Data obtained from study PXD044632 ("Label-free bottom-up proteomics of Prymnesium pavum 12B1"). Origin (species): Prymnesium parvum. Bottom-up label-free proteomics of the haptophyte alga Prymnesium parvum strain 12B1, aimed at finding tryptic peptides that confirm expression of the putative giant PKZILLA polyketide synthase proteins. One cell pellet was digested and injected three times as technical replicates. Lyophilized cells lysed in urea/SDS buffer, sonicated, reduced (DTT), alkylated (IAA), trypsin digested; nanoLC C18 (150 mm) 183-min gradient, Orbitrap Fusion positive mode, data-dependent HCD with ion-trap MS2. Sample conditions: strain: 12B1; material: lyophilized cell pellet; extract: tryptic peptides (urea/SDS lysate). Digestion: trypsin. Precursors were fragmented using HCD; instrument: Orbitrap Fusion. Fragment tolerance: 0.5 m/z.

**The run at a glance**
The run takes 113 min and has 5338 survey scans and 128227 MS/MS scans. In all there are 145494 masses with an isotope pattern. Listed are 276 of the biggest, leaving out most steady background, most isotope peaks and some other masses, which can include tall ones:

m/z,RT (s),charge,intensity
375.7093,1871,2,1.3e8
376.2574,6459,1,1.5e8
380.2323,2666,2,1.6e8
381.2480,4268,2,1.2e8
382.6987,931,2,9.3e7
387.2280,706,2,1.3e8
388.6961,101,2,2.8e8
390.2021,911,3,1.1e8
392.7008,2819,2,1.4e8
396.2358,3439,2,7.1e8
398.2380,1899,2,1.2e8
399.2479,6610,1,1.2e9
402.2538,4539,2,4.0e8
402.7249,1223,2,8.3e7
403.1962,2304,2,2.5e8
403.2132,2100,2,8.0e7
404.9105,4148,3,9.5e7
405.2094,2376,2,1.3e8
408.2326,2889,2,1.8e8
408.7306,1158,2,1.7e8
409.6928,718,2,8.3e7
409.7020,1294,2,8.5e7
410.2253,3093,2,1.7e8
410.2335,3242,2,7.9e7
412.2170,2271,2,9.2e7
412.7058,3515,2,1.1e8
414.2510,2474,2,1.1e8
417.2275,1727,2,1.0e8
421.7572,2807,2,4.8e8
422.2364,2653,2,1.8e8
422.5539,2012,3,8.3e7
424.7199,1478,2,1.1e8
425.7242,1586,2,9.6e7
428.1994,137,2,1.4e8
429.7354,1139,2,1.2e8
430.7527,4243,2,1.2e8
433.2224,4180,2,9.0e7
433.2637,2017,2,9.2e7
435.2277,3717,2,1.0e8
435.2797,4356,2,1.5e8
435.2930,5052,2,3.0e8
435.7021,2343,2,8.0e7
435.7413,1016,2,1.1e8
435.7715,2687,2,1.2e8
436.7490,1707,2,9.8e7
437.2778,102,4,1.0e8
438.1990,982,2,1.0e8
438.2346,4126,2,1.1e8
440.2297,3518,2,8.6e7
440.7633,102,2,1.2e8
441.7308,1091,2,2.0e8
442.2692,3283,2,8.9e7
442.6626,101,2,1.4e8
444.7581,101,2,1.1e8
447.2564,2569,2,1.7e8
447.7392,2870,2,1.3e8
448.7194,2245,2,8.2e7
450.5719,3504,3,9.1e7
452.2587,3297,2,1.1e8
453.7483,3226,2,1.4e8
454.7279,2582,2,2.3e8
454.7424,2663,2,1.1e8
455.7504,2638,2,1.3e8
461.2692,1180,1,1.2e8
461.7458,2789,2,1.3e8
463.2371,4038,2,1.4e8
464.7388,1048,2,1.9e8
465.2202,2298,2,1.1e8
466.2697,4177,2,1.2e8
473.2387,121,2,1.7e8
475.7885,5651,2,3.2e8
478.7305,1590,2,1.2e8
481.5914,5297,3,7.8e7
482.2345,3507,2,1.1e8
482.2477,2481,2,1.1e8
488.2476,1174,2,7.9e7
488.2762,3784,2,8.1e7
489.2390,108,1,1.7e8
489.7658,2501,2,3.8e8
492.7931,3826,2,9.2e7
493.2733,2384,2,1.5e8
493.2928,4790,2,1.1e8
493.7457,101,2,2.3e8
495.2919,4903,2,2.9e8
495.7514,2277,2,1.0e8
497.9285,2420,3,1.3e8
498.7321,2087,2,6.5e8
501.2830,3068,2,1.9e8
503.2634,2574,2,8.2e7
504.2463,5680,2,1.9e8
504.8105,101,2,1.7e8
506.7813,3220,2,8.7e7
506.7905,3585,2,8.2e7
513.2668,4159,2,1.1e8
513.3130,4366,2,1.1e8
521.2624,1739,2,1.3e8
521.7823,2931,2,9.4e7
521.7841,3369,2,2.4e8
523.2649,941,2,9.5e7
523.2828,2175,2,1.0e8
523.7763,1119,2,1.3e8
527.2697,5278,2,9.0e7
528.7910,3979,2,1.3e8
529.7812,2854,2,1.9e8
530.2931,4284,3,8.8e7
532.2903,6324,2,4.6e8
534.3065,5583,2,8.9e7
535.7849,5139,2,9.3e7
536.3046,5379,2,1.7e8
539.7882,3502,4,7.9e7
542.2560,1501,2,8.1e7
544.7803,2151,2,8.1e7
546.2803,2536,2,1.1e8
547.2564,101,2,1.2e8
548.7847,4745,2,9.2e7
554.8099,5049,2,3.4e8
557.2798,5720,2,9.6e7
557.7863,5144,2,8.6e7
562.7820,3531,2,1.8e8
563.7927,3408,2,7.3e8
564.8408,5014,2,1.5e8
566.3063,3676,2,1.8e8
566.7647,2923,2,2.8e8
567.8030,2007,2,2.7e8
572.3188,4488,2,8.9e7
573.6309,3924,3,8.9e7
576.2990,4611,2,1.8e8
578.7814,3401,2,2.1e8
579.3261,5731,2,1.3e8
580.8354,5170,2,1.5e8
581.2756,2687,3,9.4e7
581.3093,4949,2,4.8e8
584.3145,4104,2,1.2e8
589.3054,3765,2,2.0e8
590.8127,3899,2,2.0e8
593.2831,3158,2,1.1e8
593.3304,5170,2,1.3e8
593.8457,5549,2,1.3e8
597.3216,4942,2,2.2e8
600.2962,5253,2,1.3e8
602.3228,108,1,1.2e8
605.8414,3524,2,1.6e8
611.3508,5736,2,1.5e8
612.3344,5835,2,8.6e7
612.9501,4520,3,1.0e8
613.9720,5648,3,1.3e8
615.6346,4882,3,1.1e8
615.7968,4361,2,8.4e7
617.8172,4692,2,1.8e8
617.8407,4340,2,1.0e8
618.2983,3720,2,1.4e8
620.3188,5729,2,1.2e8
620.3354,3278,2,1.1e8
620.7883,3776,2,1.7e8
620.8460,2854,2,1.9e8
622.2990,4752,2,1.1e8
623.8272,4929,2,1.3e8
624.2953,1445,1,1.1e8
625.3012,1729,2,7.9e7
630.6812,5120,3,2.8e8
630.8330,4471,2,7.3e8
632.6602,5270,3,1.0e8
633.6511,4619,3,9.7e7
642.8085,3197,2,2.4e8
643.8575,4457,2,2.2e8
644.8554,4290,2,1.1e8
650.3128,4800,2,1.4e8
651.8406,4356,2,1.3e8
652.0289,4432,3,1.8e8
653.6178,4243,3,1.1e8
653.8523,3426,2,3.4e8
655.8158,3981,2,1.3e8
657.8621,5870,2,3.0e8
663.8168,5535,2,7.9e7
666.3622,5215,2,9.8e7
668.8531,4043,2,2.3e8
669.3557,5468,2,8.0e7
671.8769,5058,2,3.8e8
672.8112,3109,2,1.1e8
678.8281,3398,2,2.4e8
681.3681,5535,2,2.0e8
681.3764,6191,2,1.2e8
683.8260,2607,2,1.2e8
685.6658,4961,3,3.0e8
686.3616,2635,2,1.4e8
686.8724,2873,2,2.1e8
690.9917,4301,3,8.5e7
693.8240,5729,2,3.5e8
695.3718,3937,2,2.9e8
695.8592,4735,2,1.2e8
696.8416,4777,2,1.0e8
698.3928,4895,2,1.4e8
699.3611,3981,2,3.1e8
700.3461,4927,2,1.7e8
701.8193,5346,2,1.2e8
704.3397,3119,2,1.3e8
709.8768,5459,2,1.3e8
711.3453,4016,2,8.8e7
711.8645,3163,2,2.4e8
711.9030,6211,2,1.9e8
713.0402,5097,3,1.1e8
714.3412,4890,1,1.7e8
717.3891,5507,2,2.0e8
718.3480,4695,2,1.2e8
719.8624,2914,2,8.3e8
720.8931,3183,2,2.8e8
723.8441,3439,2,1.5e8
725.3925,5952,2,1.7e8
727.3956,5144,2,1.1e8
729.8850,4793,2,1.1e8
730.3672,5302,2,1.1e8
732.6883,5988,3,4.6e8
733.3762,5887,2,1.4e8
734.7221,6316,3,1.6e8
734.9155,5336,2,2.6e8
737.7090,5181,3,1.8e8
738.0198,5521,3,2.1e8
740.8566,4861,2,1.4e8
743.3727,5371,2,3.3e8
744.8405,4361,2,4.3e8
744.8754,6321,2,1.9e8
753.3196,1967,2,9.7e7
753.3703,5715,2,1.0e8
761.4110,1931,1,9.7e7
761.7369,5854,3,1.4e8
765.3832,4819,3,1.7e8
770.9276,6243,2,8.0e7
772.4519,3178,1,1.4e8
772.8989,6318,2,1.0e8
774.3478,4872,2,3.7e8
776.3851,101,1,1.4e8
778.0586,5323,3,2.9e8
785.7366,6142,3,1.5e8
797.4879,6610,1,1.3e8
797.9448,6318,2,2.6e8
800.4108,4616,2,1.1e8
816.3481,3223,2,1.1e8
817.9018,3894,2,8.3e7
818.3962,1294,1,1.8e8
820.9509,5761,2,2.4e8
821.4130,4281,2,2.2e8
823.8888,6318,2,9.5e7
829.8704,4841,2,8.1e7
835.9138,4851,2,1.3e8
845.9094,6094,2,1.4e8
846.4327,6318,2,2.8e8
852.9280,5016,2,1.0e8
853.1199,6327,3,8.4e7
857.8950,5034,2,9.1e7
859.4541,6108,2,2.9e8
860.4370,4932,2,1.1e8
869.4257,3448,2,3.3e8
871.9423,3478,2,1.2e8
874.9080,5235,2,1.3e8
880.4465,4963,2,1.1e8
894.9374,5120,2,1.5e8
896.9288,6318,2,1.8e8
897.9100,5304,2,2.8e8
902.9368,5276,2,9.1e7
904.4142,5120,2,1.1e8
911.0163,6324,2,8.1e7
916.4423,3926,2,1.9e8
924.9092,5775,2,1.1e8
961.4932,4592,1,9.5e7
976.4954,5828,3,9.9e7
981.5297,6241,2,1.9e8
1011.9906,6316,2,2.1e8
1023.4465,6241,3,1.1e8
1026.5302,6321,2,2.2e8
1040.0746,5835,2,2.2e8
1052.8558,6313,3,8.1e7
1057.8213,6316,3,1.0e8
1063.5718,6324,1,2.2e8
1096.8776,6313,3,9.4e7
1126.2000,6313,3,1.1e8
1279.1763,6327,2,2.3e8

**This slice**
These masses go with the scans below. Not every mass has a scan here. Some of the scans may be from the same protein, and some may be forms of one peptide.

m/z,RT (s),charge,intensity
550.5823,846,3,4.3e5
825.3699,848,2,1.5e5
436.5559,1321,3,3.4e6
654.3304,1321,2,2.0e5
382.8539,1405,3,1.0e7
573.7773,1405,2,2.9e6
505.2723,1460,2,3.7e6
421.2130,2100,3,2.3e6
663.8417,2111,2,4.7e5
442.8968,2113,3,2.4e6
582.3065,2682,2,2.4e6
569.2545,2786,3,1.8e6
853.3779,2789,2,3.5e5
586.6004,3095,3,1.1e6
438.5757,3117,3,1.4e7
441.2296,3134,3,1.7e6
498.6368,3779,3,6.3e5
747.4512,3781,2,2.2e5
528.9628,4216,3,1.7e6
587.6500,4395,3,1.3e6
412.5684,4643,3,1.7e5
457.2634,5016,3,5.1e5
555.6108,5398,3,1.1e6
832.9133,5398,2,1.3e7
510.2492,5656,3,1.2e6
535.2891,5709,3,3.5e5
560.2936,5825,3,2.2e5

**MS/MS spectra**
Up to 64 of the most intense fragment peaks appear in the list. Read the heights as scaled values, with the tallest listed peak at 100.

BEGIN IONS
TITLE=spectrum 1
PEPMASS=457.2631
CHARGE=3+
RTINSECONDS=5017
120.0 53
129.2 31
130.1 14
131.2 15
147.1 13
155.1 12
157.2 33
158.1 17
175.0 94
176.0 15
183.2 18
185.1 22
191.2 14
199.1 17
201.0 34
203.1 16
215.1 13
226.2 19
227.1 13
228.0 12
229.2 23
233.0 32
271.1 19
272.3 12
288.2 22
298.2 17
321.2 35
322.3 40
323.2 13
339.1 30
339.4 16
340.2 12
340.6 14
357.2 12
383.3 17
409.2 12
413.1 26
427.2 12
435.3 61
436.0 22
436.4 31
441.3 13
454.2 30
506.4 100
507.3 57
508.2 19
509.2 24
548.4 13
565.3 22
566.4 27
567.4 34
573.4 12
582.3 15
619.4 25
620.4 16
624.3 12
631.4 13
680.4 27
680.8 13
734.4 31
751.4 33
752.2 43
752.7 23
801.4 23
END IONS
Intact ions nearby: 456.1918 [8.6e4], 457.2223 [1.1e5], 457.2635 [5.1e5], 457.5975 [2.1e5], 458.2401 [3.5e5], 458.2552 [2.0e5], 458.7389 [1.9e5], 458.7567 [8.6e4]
Peak assignments: 175.0: y1 +R | 288.2: y2 +L | 435.3: y3 +F | 506.4: y4 +A | 619.4: y5 +L | 734.4: y6 +D | 226.2: b2 +KP | 565.3: b5 +LPE | 751.4: b7 +AD | 157.2: y1-H2O | 321.2: b3-H2O | 322.3: b3-NH3 | 548.4: b5-NH3 | 120.0: immonium F
Interpretation: KPLPEADLAFLR
Posterior probability: 99%
Could also be: none found
From: DUF4336 domain-containing protein (AB1Y20_022157, A0AB34JFI4)

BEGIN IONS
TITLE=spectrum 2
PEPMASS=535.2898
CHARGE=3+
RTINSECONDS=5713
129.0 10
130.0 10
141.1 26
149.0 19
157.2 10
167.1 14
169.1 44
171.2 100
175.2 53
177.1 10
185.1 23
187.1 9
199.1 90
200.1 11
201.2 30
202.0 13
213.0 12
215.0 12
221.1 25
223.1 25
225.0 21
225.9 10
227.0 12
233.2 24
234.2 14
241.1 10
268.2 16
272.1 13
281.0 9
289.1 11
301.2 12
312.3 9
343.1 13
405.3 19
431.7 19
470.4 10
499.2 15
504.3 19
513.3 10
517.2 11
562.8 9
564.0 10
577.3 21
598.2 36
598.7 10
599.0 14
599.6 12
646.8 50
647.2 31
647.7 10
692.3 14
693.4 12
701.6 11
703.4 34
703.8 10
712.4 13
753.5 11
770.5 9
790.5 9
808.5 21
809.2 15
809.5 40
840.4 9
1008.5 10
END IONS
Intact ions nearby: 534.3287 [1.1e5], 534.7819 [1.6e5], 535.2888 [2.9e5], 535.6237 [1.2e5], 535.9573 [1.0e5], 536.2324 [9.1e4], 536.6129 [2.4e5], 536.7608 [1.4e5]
Peak assignments: 175.2: y1 +R | 577.3: y4 +VFR | 692.3: y5 +D | 513.3: y8^2 +SMD | 562.8: y9^2 +V | 598.2: y10^2 +A | 646.8: y11^2 +P | 703.4: y12^2 +L | 199.1: b2 +VV | 312.3: b3 +L | 564.0: b11^2 | 171.2: a2
Interpretation: VVLPAVSMDDVFRR
Posterior probability: 99%
Could also be: none found
From: Uncharacterized protein (AB1Y20_001099, A0AB34KAA6)

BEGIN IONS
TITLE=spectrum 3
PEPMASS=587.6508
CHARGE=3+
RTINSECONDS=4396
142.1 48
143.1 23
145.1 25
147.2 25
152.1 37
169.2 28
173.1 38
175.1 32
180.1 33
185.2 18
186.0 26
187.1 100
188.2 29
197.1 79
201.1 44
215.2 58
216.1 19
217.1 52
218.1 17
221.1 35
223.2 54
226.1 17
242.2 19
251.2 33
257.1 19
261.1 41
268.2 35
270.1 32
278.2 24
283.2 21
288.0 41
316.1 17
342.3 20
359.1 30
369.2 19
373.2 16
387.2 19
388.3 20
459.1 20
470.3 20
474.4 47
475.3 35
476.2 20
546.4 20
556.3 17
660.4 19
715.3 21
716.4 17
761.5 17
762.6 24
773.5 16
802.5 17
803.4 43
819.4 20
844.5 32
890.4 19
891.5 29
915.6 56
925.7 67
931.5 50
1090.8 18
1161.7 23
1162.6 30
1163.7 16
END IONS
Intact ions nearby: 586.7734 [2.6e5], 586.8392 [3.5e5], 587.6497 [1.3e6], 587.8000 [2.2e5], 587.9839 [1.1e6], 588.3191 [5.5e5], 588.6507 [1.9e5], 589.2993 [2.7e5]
Peak assignments: 147.2: y1 +K | 278.2: y2 +M | 474.4: y4 +PV | 215.2: b2 +LT | 373.2: b4 +AS | 359.1: y3-H2O | 197.1: b2-H2O | 268.2: b3-H2O | 187.1: a2
Interpretation: LTASEVASLETGKPVMK
Posterior probability: 90%
Could also be: none found
From: Coenzyme Q-binding protein COQ10 START domain-containing protein (AB1Y20_015228, A0AB34JWG1)

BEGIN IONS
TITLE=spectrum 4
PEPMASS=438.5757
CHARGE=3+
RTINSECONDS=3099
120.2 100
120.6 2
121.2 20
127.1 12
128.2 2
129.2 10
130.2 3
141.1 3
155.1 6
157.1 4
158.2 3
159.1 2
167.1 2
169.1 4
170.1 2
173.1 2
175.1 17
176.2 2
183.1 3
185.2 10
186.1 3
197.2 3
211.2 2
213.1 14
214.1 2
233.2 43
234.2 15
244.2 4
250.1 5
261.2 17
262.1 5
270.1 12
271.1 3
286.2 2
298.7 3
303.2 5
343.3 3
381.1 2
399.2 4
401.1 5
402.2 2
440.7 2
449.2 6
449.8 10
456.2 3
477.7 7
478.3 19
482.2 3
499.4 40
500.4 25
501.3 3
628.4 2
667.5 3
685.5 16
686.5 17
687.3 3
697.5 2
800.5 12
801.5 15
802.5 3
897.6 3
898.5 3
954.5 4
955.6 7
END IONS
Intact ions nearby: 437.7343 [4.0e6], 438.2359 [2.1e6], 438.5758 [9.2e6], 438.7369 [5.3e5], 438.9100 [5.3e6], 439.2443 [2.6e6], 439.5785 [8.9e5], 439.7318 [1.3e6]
Peak assignments: 175.1: y1 +R | 303.2: y2 +K | 499.4: y4 +PV | 628.4: y5 +E | 685.5: y6 +G | 800.5: y7 +D | 897.6: y8 +P | 954.5: y9 +G | 261.2: b2 +FL | 686.5: b7 | 157.1: y1-H2O | 233.2: a2 | 120.2: immonium F | 687.3: b7 iso1
Interpretation: FLVGPDGEPVKR
Posterior probability: 99%
Could also be: none found
From: Glutathione peroxidase (AB1Y20_021876, A0AB34JJK8)

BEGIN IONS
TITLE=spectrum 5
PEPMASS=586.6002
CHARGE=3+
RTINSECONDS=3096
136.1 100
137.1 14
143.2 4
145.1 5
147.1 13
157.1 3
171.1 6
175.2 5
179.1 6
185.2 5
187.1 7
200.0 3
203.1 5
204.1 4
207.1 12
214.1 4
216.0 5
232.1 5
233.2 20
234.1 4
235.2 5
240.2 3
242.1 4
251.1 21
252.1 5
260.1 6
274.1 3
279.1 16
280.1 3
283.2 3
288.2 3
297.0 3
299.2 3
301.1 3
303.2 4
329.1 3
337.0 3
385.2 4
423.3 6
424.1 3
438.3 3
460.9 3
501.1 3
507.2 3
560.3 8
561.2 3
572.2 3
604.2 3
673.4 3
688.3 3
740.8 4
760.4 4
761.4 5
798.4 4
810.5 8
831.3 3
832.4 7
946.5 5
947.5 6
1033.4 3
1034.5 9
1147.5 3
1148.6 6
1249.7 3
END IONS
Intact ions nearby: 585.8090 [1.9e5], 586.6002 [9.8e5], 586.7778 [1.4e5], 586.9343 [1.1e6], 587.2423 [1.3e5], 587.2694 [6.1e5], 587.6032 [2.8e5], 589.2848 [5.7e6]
Peak assignments: 147.1: y1 +K | 260.1: y2 +L | 560.3: y4 +HY | 673.4: y5 +L | 760.4: y6 +S | 946.5: y8 +DA | 1147.5: y10 +NS | 279.1: b2 +YD | 251.1: a2 | 136.1: immonium Y | 561.2: y4 iso1
Interpretation: YDSGSTNSDASLHYLK
Posterior probability: 99%
Could also be: none found
From: Uncharacterized protein (AB1Y20_001099, A0AB34KAA6)

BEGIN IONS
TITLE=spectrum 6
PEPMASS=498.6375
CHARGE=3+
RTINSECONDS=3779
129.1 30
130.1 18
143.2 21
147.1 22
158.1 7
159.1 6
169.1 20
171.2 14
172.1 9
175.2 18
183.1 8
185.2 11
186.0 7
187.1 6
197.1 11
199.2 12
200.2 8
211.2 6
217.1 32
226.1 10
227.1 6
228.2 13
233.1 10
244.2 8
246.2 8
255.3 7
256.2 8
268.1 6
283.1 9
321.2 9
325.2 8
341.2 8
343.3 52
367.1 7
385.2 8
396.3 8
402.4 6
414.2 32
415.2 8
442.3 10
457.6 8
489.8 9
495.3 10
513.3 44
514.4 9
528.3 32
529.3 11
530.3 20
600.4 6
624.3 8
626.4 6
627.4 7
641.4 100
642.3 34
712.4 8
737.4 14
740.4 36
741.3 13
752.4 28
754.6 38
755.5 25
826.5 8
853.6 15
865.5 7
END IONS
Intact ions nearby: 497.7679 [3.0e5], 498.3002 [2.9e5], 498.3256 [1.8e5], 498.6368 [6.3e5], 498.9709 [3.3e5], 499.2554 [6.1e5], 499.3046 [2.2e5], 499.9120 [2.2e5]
Peak assignments: 147.1: y1 +K | 246.2: y2 +V | 343.3: y3 +P | 528.3: y5 +NA | 754.6: y7 +IL | 226.1: b2 +KP | 513.3: b5 +STV | 740.4: b7 +QV | 129.1: y1-H2O | 228.2: y2-H2O | 325.2: y3-H2O | 495.3: b5-H2O | 321.2: b6^2 or y6^2 | 414.2: y4 or b4 | 641.4: y6 or b6 | 853.6: y8 or b8 | 514.4: b5 iso1 | 529.3: y5 iso1 | 741.3: b7 iso1
Interpretation: KPSTVQVILNAPVK
Posterior probability: 99%
Could also be: none found
From: 50S ribosomal protein L9, chloroplastic (AB1Y20_011121, A0AB34INN8)

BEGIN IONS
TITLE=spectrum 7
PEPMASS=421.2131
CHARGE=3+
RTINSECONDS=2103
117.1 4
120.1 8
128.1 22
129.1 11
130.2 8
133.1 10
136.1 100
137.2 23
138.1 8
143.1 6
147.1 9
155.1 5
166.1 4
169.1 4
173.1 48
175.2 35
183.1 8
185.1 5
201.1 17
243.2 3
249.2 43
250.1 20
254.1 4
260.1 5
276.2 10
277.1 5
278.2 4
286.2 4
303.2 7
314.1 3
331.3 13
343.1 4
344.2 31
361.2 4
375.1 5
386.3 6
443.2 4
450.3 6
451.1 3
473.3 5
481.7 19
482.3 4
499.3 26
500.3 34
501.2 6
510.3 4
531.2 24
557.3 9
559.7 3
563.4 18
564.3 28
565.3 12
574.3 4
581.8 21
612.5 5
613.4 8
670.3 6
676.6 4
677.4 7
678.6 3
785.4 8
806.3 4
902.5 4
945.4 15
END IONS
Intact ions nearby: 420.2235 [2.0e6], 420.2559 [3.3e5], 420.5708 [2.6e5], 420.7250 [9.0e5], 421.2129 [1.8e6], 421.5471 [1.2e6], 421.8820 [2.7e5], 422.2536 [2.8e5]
Peak assignments: 175.2: y1 +R | 331.3: y2 +R | 574.3: y4 +NE | 344.2: y5^2 +L | 481.7: y7^2 +C(+57.02)D | 531.2: y8^2 +V | 581.8: y9^2 +T | 201.1: b2 +VT | 945.4: y7-NH3 | 183.1: b2-H2O | 173.1: a2 | 557.3: y4-NH3 or b5-H2O | 785.4: y6-NH3 or b7-NH3
Interpretation: VTVC(+57.02)DLNERR
Posterior probability: 99%
Could also be: none found
From: UDP-glucose 6-dehydrogenase (AB1Y20_001704, A0AB34K8I3)

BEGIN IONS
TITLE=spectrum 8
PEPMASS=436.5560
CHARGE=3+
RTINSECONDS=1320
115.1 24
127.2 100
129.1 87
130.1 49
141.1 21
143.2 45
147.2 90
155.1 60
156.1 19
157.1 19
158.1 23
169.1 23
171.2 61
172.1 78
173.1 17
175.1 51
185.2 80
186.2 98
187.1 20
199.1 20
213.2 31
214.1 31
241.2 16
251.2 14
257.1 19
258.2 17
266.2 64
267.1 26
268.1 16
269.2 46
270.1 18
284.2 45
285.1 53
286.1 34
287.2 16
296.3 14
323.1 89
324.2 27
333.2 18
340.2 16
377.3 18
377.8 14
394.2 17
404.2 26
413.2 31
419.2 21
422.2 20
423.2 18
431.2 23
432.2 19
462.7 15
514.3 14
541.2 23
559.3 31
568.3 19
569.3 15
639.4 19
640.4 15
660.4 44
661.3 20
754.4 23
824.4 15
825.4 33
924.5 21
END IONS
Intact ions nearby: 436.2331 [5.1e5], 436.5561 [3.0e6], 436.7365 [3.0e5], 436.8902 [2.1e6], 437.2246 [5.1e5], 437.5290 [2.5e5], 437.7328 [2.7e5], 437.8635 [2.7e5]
Peak assignments: 147.2: y1 +K | 284.2: y2 +H | 431.2: y3 +F | 568.3: y4 +H | 639.4: y5 +A | 377.3: y6^2 +N | 824.4: y7 +A | 462.7: y8^2 +V | 172.1: b2 +GN | 129.1: y1-H2O | 266.2: y2-H2O | 269.2: b6-H2O^2 or b3-NH3 | 413.2: y7^2 or y3-H2O
Interpretation: GNNVVANAHFHK
Posterior probability: 99%
Could also be: none found
From: 60S ribosomal protein L13 (AB1Y20_017154, A0AB34IBJ8)

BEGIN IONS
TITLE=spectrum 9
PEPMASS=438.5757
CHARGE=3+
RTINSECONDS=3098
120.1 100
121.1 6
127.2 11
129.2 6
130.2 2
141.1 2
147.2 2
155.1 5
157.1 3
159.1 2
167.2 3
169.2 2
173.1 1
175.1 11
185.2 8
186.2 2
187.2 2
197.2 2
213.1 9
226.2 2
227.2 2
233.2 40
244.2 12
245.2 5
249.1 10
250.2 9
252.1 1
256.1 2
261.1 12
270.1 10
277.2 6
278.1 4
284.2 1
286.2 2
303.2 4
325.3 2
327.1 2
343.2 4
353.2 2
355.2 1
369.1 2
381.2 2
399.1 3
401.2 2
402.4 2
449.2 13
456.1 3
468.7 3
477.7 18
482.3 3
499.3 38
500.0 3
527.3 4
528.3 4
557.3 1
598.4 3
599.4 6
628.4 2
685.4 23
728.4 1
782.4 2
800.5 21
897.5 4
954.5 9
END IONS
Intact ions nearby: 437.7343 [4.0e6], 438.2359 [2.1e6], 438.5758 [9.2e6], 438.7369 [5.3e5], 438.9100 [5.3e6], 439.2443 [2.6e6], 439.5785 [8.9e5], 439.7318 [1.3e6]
Same precursor as scan 4 and at about the same time. The peaks in common include scan 4's y1, y2, y4, y5, y6, y7, y8 and y9.
Peak assignments: 175.1: y1 +R | 303.2: y2 +K | 402.4: y3 +V | 499.3: y4 +P | 628.4: y5 +E | 685.4: y6 +G | 800.5: y7 +D | 897.5: y8 +P | 449.2: y8^2 | 954.5: y9 +G | 477.7: y9^2 | 527.3: y10^2 +V | 261.1: b2 +FL | 157.1: y1-H2O | 482.3: y4-NH3 | 468.7: y9-H2O^2 | 233.2: a2 | 120.1: immonium F
Interpretation: FLVGPDGEPVKR
Posterior probability: 99%
Could also be: none found
From: Glutathione peroxidase (AB1Y20_021876, A0AB34JJK8)

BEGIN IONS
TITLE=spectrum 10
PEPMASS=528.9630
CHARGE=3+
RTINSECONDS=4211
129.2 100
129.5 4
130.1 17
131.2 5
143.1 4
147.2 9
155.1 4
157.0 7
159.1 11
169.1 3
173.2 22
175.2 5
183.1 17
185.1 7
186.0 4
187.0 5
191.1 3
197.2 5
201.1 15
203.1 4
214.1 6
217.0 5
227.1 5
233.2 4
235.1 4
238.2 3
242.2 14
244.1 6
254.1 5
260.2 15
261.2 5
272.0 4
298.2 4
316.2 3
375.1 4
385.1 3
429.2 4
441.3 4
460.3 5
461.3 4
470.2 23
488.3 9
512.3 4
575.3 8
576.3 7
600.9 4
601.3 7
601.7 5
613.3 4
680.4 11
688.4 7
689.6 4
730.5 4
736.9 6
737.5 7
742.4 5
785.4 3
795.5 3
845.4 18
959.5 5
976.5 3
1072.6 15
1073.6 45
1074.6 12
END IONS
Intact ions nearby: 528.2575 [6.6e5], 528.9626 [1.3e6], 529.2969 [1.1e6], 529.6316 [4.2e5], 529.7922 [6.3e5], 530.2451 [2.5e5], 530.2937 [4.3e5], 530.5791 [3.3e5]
Peak assignments: 147.2: y1 +K | 260.2: y2 +L | 460.3: y4 +AE | 575.3: y5 +D | 688.4: y6 +I | 488.3: y9^2 +SAE | 1072.6: y10 +P | 600.9: y11^2 +K | 201.1: b2 +LS | 129.2: y1-H2O | 242.2: y2-H2O | 183.1: b2-H2O | 680.4: b7-NH3 | 173.2: a2 | 244.1: a3 | 689.6: y6 iso1
Interpretation: LSALKPSAEIDAELK
Posterior probability: 99%
Could also be: none found
From: Sey1/RHD3-like three-helix bundle domain-containing protein (AB1Y20_020483, A0AB34JUQ3)

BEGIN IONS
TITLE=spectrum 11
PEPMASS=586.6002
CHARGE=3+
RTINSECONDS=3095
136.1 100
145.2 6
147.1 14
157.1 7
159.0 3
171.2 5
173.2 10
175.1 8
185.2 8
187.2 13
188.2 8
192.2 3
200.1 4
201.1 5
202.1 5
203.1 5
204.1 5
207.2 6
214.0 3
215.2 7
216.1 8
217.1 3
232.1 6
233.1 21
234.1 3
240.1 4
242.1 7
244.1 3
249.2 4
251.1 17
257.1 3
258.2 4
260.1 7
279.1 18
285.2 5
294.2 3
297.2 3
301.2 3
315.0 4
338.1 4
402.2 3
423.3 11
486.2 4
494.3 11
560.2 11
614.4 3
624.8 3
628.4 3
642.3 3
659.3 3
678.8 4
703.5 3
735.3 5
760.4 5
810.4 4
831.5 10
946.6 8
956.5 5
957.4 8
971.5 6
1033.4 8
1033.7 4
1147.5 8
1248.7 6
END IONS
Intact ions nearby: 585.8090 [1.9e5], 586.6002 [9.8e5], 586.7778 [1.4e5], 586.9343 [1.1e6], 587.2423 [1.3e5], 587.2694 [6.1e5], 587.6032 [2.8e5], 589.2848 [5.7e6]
The same precursor as scan 5 and at about the same time. Shared peaks include that scan's b2, y1, y2, y4, y6, y8 and y10.
Peak assignments: 147.1: y1 +K | 260.1: y2 +L | 423.3: y3 +Y | 560.2: y4 +H | 760.4: y6 +SL | 831.5: y7 +A | 946.6: y8 +D | 1033.4: y9 +S | 1147.5: y10 +N | 1248.7: y11 +T | 624.8: y11^2 | 494.3: y14^3 +SGS | 279.1: b2 +YD | 251.1: a2 | 338.1: a3 | 136.1: immonium Y
Interpretation: YDSGSTNSDASLHYLK
Posterior probability: 99%
Could also be: none found
From: Uncharacterized protein (AB1Y20_001099, A0AB34KAA6)

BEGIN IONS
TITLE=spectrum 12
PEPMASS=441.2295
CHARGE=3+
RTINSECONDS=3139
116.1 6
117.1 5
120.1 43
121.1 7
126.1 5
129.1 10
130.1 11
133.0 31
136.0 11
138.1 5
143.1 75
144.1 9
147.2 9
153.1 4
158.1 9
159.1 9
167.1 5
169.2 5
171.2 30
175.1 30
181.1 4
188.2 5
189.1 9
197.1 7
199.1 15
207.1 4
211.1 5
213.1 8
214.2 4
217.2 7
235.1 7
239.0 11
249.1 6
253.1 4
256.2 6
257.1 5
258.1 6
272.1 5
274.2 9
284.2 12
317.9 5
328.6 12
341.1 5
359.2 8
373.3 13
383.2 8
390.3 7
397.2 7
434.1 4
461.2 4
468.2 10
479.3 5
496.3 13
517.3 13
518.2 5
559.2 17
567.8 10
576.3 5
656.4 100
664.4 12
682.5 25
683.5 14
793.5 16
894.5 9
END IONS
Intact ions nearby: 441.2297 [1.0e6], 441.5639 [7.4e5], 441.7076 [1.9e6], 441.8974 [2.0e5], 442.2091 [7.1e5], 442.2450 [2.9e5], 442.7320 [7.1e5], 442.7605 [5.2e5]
Peak assignments: 175.1: y1 +R | 274.2: y2 +V | 373.3: y3 +V | 656.4: y5 +PW | 328.6: y5^2 | 793.5: y6 +H | 397.2: y6^2 | 894.5: y7 +T | 496.3: y8^2 +P | 576.3: y9^2 +C(+57.02) | 171.2: b2 +AV | 158.1: y1-NH3 | 153.1: b2-H2O | 143.1: a2
Interpretation: AVC(+57.02)PTHPWVVR
Posterior probability: 99%
Could also be: none found
From: Coatomer subunit epsilon (AB1Y20_017962, A0AB34JQQ5)

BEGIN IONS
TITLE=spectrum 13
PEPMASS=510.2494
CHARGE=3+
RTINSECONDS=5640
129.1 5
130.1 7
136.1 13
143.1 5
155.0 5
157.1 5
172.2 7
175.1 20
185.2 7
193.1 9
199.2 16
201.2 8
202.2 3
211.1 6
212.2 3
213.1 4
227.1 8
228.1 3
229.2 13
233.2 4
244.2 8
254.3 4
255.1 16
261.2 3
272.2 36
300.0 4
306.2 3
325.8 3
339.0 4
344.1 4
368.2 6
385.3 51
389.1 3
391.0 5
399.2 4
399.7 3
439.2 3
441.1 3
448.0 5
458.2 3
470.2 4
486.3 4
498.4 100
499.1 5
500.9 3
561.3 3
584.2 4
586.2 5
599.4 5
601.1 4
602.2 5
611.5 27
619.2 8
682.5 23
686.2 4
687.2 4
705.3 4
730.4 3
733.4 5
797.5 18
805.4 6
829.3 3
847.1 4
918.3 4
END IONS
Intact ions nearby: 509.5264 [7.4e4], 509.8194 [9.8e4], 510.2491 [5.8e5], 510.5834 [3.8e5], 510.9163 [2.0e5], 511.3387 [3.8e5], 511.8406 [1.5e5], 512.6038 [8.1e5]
Peak assignments: 175.1: y1 +R | 272.2: y2 +P | 385.3: y3 +L | 193.1: y3^2 | 498.4: y4 +I | 611.5: y5 +L | 682.5: y6 +A | 797.5: y7 +D | 172.2: b2 +GN | 229.2: b3 +G | 389.1: b4 +C(+57.02) | 619.2: b6 +DD | 918.3: b9 +IDA | 255.1: y2-NH3 | 211.1: b3-H2O | 602.2: b6-NH3 | 829.3: b8-H2O | 201.2: a3
Interpretation: GNGC(+57.02)DDIDALILPR
Posterior probability: 99%
Could also be: none found
From: Glutathione peroxidase (AB1Y20_021876, A0AB34JJK8)

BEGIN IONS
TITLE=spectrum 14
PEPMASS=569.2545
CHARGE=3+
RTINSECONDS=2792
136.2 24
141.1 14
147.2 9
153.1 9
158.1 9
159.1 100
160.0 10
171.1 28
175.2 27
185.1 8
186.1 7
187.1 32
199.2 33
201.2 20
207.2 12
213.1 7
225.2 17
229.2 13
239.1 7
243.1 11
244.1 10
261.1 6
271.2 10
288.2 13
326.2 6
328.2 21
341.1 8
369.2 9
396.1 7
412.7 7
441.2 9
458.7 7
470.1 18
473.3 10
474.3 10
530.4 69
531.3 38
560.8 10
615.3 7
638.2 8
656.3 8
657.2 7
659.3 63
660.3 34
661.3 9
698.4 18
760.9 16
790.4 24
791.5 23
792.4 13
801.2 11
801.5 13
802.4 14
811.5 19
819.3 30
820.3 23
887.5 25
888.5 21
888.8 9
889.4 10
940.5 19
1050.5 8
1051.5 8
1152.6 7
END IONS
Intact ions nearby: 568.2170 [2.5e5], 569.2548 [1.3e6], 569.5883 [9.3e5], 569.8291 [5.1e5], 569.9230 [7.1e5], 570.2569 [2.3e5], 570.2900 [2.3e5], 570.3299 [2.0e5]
Peak assignments: 175.2: y1 +R | 288.2: y2 +I | 473.3: y4 +GQ | 530.4: y5 +G | 659.3: y6 +E | 790.4: y7 +M | 887.5: y8 +P | 1050.5: y9 +Y | 187.1: b2 +DA | 656.3: b7 | 819.3: b8 +Y | 458.7: b9^2 +P | 158.1: y1-NH3 | 271.2: y2-NH3 | 638.2: b7-H2O | 159.1: a2 | 136.2: immonium Y | 660.3: y6 iso1
Interpretation: DAGSSHTYPMEGGQIR
Posterior probability: 99%
Could also be: none found
From: Translation initiation factor 5A C-terminal domain-containing protein (AB1Y20_016830, A0AB34IC86)

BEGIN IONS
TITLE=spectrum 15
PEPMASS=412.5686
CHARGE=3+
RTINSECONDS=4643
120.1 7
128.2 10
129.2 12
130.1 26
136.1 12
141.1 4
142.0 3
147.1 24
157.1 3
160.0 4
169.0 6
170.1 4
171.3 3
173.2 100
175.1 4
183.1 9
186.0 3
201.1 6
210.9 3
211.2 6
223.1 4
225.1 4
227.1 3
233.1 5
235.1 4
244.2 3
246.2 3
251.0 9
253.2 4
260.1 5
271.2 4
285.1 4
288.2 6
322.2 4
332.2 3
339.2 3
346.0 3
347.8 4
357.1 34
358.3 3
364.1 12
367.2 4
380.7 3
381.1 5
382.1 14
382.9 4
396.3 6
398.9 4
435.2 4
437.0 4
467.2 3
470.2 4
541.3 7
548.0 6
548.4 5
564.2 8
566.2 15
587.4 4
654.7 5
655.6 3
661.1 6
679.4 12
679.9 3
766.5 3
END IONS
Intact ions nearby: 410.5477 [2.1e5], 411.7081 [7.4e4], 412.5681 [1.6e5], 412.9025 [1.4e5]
Peak assignments: 147.1: y1 +K | 260.1: y2 +L | 357.1: y3 +P | 470.2: y4 +L | 541.3: y5 +A | 201.1: b2 +SI | 129.2: y1-H2O | 130.1: y1-NH3 | 183.1: b2-H2O | 173.2: a2 | 566.2: y10-NH3^2 or y10-H2O^2
Interpretation: SIEDHLALPLK
Posterior probability: 99%
Could also be: none found
From: Nucleotide-diphospho-sugar transferase domain-containing protein (AB1Y20_006760, A0AB34IYQ3)

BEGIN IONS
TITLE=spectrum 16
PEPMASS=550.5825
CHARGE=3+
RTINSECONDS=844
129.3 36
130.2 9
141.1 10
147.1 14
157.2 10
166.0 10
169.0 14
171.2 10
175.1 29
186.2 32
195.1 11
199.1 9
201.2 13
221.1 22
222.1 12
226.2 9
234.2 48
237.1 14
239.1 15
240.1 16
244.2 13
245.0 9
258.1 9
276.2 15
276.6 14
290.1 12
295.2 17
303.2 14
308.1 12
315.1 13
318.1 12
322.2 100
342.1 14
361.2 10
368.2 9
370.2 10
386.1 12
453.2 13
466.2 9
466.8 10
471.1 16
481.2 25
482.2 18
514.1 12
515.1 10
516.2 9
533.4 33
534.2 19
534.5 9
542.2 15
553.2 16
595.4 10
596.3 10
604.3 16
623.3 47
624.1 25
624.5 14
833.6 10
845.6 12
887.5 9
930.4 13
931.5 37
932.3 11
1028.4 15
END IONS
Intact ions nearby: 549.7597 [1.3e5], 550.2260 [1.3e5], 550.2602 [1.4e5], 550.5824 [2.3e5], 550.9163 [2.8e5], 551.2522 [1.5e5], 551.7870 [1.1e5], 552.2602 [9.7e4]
Peak assignments: 234.2: y2 +KS | 930.4: y8 | 195.1: b2 +HG | 481.2: b5 +SQA | 276.6: b6^2 +A | 623.3: b7 +A | 624.1: b7 iso1
Interpretation: HGSQAAAPPPEDEEKS
Posterior probability: 99%
Could also be: none found
From: T-complex protein 1 subunit gamma (AB1Y20_007381, A0AB34IXD6)

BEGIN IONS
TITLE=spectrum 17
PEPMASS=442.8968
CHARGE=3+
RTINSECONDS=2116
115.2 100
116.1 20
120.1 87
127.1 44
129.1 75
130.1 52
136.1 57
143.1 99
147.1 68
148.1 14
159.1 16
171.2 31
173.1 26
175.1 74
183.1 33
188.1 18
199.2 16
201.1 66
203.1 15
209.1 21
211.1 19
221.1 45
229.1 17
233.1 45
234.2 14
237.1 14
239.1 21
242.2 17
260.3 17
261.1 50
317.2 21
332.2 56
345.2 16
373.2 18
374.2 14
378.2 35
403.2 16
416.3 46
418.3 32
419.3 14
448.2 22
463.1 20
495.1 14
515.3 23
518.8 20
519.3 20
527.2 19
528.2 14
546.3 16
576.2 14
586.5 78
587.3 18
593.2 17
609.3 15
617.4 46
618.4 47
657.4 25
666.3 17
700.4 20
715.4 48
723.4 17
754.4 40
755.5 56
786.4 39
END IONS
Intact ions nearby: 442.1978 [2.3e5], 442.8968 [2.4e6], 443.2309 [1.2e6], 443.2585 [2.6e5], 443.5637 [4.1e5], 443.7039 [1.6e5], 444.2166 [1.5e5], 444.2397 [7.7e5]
Peak assignments: 147.1: y1 +K | 260.3: y2 +L | 317.2: y3 +G | 418.3: y4 +T | 546.3: y5 +Q | 617.4: y6 +A | 754.4: y7 +H | 378.2: y7^2 | 463.1: y9^2 +AV | 527.2: y10^2 +E | 143.1: b2 +AA | 403.2: b4 +ME | 129.1: y1-H2O
Interpretation: AAMEAVHAQTGLK
Posterior probability: 99%
Could also be: none found
From: Anoctamin transmembrane domain-containing protein (AB1Y20_013285, A0AB34INU6)

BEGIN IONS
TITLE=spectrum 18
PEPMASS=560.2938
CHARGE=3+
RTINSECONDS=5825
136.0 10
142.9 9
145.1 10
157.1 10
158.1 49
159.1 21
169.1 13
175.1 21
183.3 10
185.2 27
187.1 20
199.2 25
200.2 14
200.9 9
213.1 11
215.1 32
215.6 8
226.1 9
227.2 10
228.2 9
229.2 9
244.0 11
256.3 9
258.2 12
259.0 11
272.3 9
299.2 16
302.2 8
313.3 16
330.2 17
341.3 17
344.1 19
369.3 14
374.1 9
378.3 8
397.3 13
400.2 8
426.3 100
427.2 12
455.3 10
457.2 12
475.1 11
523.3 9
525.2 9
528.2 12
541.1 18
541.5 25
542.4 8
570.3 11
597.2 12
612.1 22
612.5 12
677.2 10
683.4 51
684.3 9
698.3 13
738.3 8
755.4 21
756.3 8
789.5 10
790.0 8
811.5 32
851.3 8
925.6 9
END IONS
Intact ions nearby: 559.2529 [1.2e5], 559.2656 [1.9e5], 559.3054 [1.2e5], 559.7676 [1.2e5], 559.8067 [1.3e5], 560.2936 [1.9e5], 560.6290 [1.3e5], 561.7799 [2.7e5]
Peak assignments: 175.1: y1 +R | 272.3: y2 +P | 369.3: y3 +P | 426.3: y4 +G | 541.1: y5 +D | 683.4: y7 +AA | 811.5: y8 +Q | 612.1: y12^2 | 215.1: b2 +VD | 344.1: b3 +E | 457.2: b4 +L | 570.3: b5 +L | 755.4: b7 +NA | 157.1: y1-H2O | 158.1: y1-NH3 | 523.3: y5-H2O | 738.3: b7-NH3 | 187.1: a2 | 427.2: y4 iso1 | 756.3: b7 iso1
Interpretation: VDELLNALQAADGPPR
Posterior probability: 99%
Could also be: none found
From: Mitochondrial inner membrane protease subunit (AB1Y20_011696, A0AB34II63)

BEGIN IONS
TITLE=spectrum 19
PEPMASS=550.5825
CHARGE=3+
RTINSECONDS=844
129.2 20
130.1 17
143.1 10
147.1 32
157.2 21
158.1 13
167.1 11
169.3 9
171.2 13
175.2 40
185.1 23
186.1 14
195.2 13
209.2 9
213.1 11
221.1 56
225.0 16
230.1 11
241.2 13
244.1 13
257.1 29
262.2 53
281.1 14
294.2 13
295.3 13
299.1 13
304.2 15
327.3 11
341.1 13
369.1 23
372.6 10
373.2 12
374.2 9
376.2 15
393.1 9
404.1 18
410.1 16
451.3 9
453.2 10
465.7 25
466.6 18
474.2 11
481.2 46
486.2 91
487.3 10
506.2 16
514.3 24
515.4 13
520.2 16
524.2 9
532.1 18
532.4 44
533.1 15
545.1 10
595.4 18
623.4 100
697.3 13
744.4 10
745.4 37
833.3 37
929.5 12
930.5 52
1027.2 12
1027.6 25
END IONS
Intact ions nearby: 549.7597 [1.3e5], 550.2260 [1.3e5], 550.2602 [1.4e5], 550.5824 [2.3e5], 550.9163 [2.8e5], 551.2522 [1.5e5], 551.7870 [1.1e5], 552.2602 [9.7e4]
Same precursor as scan 16 and at about the same time. The peaks in common include scan 16's b2, b5, b7 and y8.
Peak assignments: 833.3: y7 | 930.5: y8 +P | 465.7: y8^2 | 1027.6: y9 +P | 514.3: y9^2 | 195.2: b2 +HG | 410.1: b4 +SQ | 481.2: b5 +A | 241.2: b5^2 | 623.4: b7 +AA | 474.2: y4-H2O | 393.1: b4-NH3 | 167.1: a2
Interpretation: HGSQAAAPPPEDEEKS
Posterior probability: 99%
Could also be: none found
From: T-complex protein 1 subunit gamma (AB1Y20_007381, A0AB34IXD6)

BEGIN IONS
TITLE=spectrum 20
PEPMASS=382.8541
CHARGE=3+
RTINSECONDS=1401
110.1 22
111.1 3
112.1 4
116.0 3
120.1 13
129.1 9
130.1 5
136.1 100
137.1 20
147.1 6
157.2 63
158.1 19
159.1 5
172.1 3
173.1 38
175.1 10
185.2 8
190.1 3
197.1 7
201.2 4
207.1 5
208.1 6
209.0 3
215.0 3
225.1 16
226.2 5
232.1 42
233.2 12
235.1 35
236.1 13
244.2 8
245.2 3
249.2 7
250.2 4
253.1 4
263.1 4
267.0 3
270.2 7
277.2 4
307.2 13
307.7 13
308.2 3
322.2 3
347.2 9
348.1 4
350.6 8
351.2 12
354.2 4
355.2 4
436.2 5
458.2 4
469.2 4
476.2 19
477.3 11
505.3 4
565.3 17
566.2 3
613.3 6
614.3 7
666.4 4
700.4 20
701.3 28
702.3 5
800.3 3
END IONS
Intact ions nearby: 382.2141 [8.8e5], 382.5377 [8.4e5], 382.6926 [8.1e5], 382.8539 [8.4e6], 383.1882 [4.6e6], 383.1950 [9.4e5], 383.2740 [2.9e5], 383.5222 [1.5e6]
Peak assignments: 175.1: y1 +R | 232.1: y2 +G | 347.2: y3 +D | 476.2: y4 +E | 613.3: y5 +H | 307.2: y5^2 | 700.4: y6 +S | 350.6: y6^2 | 185.2: b2 +AL | 800.3: b7 | 157.2: a2 | 110.1: immonium H | 136.1: immonium Y
Interpretation: ALYVSHEDGR
Posterior probability: 99%
Could also be: none found
From: Coronin (AB1Y20_001373, A0AB34KBU8)

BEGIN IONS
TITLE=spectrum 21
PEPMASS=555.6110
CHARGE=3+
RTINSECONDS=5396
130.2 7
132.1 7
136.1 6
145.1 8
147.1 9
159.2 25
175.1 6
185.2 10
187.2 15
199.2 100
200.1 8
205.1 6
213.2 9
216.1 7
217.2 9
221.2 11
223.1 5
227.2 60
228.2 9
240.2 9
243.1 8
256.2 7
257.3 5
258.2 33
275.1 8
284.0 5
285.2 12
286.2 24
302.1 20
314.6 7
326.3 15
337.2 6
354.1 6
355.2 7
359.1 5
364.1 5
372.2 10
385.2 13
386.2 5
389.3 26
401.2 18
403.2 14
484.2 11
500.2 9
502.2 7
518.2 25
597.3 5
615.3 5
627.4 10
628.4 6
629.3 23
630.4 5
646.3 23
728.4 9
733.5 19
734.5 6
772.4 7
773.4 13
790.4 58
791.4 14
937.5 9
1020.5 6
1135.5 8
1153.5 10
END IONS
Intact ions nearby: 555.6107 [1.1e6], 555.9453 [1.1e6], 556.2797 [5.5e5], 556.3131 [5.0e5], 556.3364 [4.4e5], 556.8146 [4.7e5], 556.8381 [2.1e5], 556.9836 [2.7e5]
Peak assignments: 147.1: y1 +K | 275.1: y2 +Q | 389.3: y3 +N | 518.2: y4 +E | 646.3: y5 +Q | 733.5: y6 +S | 790.4: y7 +G | 937.5: y8 +F | 1153.5: y10 +DT | 227.2: b2 +II | 326.3: b3 +V | 627.4: b5 +WD | 728.4: b6 +T | 130.2: y1-NH3 | 258.2: y2-NH3 | 372.2: y3-NH3 | 500.2: y4-H2O | 629.3: y5-NH3 | 772.4: y7-H2O | 773.4: y7-NH3 | 1020.5: y9-H2O | 199.2: a2 | 159.2: immonium W | 630.4: y5-NH3 iso1 | 734.5: y6 iso1 | 791.4: y7 iso1
Interpretation: IIVWDTFGSQENQK
Posterior probability: 99%
Could also be: none found
From: Coronin (AB1Y20_001373, A0AB34KBU8)

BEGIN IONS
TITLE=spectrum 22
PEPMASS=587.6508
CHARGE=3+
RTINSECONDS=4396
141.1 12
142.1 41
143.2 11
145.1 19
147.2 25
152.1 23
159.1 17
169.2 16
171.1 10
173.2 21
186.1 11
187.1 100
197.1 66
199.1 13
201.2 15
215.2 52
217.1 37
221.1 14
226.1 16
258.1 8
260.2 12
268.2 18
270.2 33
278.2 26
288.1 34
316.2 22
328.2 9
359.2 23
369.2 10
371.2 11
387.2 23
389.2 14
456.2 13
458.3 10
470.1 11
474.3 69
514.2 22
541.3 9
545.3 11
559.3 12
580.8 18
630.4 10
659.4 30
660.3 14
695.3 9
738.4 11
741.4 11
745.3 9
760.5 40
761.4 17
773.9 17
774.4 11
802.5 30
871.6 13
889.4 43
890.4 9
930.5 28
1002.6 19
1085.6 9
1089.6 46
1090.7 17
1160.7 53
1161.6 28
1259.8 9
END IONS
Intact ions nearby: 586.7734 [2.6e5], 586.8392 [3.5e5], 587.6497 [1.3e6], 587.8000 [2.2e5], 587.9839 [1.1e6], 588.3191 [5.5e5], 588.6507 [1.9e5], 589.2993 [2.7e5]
Same precursor as scan 3 and at about the same time. Shared peaks include that scan's b2, y1, y2 and y4.
Peak assignments: 147.2: y1 +K | 278.2: y2 +M | 474.3: y4 +PV | 659.4: y6 +GK | 760.5: y7 +T | 889.4: y8 +E | 1002.6: y9 +L | 1089.6: y10 +S | 545.3: y10^2 | 1160.7: y11 +A | 1259.8: y12 +V | 630.4: y12^2 | 738.4: y14^2 +SE | 773.9: y15^2 +A | 215.2: b2 +LT | 260.2: y2-H2O | 197.1: b2-H2O | 268.2: b3-H2O | 741.4: b8-H2O | 371.2: b8-H2O^2 | 187.1: a2 | 258.1: a3 | 660.3: y6 iso1 | 761.4: y7 iso1 | 890.4: y8 iso1 | 1090.7: y10 iso1 | 1161.6: y11 iso1
Interpretation: LTASEVASLETGKPVMK
Posterior probability: 99%
Could also be: none found
From: Coenzyme Q-binding protein COQ10 START domain-containing protein (AB1Y20_015228, A0AB34JWG1)

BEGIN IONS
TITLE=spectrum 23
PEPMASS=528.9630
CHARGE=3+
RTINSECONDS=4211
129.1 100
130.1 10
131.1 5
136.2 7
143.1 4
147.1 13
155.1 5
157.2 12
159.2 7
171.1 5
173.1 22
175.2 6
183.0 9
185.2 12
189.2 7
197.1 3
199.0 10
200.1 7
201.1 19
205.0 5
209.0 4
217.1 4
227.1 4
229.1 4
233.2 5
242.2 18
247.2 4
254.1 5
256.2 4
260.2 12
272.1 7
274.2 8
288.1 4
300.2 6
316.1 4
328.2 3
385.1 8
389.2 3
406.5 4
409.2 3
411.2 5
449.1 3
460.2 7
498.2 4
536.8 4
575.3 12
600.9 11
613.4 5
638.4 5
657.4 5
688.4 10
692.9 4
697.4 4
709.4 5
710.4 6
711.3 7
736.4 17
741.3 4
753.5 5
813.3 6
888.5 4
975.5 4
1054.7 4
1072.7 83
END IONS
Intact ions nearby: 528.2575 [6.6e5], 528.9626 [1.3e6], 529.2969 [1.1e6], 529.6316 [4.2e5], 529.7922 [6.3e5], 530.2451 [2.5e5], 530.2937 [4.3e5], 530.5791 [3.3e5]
Same precursor as scan 10 and at about the same time. Recurring here: scan 10's b2, y1, y2, y4, y5, y6, y10 and y11^2.
Peak assignments: 147.1: y1 +K | 260.2: y2 +L | 389.2: y3 +E | 460.2: y4 +A | 575.3: y5 +D | 688.4: y6 +I | 409.2: y7^2 +E | 888.5: y8 +A | 975.5: y9 +S | 1072.7: y10 +P | 536.8: y10^2 | 600.9: y11^2 +K | 657.4: y12^2 +L | 692.9: y13^2 +A | 736.4: y14^2 +S | 201.1: b2 +LS | 272.1: b3 +A | 697.4: b7 | 129.1: y1-H2O | 242.2: y2-H2O | 183.0: b2-H2O | 254.1: b3-H2O | 173.1: a2 | 385.1: b4 or b8^2
Interpretation: LSALKPSAEIDAELK
Posterior probability: 99%
Could also be: none found
From: Sey1/RHD3-like three-helix bundle domain-containing protein (AB1Y20_020483, A0AB34JUQ3)

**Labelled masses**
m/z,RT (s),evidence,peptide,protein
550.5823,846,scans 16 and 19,HGSQAAAPPPEDEEKS,T-complex protein 1 subunit gamma (A0AB34IXD6)
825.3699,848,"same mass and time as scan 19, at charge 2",HGSQAAAPPPEDEEKS,T-complex protein 1 subunit gamma (A0AB34IXD6)
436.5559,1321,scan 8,GNNVVANAHFHK,60S ribosomal protein L13 (A0AB34IBJ8)
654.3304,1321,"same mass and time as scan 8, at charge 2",GNNVVANAHFHK,60S ribosomal protein L13 (A0AB34IBJ8)
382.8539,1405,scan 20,ALYVSHEDGR,Coronin (A0AB34KBU8)
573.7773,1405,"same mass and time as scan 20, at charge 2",ALYVSHEDGR,Coronin (A0AB34KBU8)
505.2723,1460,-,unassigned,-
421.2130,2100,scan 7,VTVC(+57.02)DLNERR,UDP-glucose 6-dehydrogenase (A0AB34K8I3)
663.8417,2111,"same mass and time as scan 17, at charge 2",AAMEAVHAQTGLK,Anoctamin transmembrane domain-containing protein (A0AB34INU6)
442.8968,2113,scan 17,AAMEAVHAQTGLK,Anoctamin transmembrane domain-containing protein (A0AB34INU6)
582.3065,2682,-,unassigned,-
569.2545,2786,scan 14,DAGSSHTYPMEGGQIR,Translation initiation factor 5A C-terminal domain-containing protein (A0AB34IC86)
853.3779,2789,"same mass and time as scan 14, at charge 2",DAGSSHTYPMEGGQIR,Translation initiation factor 5A C-terminal domain-containing protein (A0AB34IC86)
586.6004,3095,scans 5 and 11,YDSGSTNSDASLHYLK,Uncharacterized protein (A0AB34KAA6)
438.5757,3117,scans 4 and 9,FLVGPDGEPVKR,Glutathione peroxidase (A0AB34JJK8)
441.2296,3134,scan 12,AVC(+57.02)PTHPWVVR,Coatomer subunit epsilon (A0AB34JQQ5)
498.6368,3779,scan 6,KPSTVQVILNAPVK,"50S ribosomal protein L9, chloroplastic (A0AB34INN8)"
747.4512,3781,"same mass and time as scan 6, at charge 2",KPSTVQVILNAPVK,"50S ribosomal protein L9, chloroplastic (A0AB34INN8)"
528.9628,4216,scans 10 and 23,LSALKPSAEIDAELK,Sey1/RHD3-like three-helix bundle domain-containing protein (A0AB34JUQ3)
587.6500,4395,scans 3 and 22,LTASEVASLETGKPVMK,Coenzyme Q-binding protein COQ10 START domain-containing protein (A0AB34JWG1)
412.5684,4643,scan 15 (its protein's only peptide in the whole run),SIEDHLALPLK,Nucleotide-diphospho-sugar transferase domain-containing protein (A0AB34IYQ3) (rests on one peptide)
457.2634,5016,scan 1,KPLPEADLAFLR,DUF4336 domain-containing protein (A0AB34JFI4)
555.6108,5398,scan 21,IIVWDTFGSQENQK,Coronin (A0AB34KBU8)
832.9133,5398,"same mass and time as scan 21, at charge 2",IIVWDTFGSQENQK,Coronin (A0AB34KBU8)
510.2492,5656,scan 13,GNGC(+57.02)DDIDALILPR,Glutathione peroxidase (A0AB34JJK8)
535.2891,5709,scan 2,VVLPAVSMDDVFRR,Uncharacterized protein (A0AB34KAA6)
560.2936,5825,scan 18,VDELLNALQAADGPPR,Mitochondrial inner membrane protease subunit (A0AB34II63)

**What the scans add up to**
- Scans 2, 5 and 11: 2 peptides of Uncharacterized protein (AB1Y20_001099, A0AB34KAA6). These scans cover residues 278-291 and 762-777 of its 2120 residues.
- Scans 4, 9 and 13: 2 peptides of Glutathione peroxidase (AB1Y20_021876, A0AB34JJK8). These scans cover residues 88-101 and 127-138 of its 156 residues.
- Scans 20 and 21: 2 peptides of Coronin (AB1Y20_001373, A0AB34KBU8). These scans cover residues 304-327 of its 384 residues.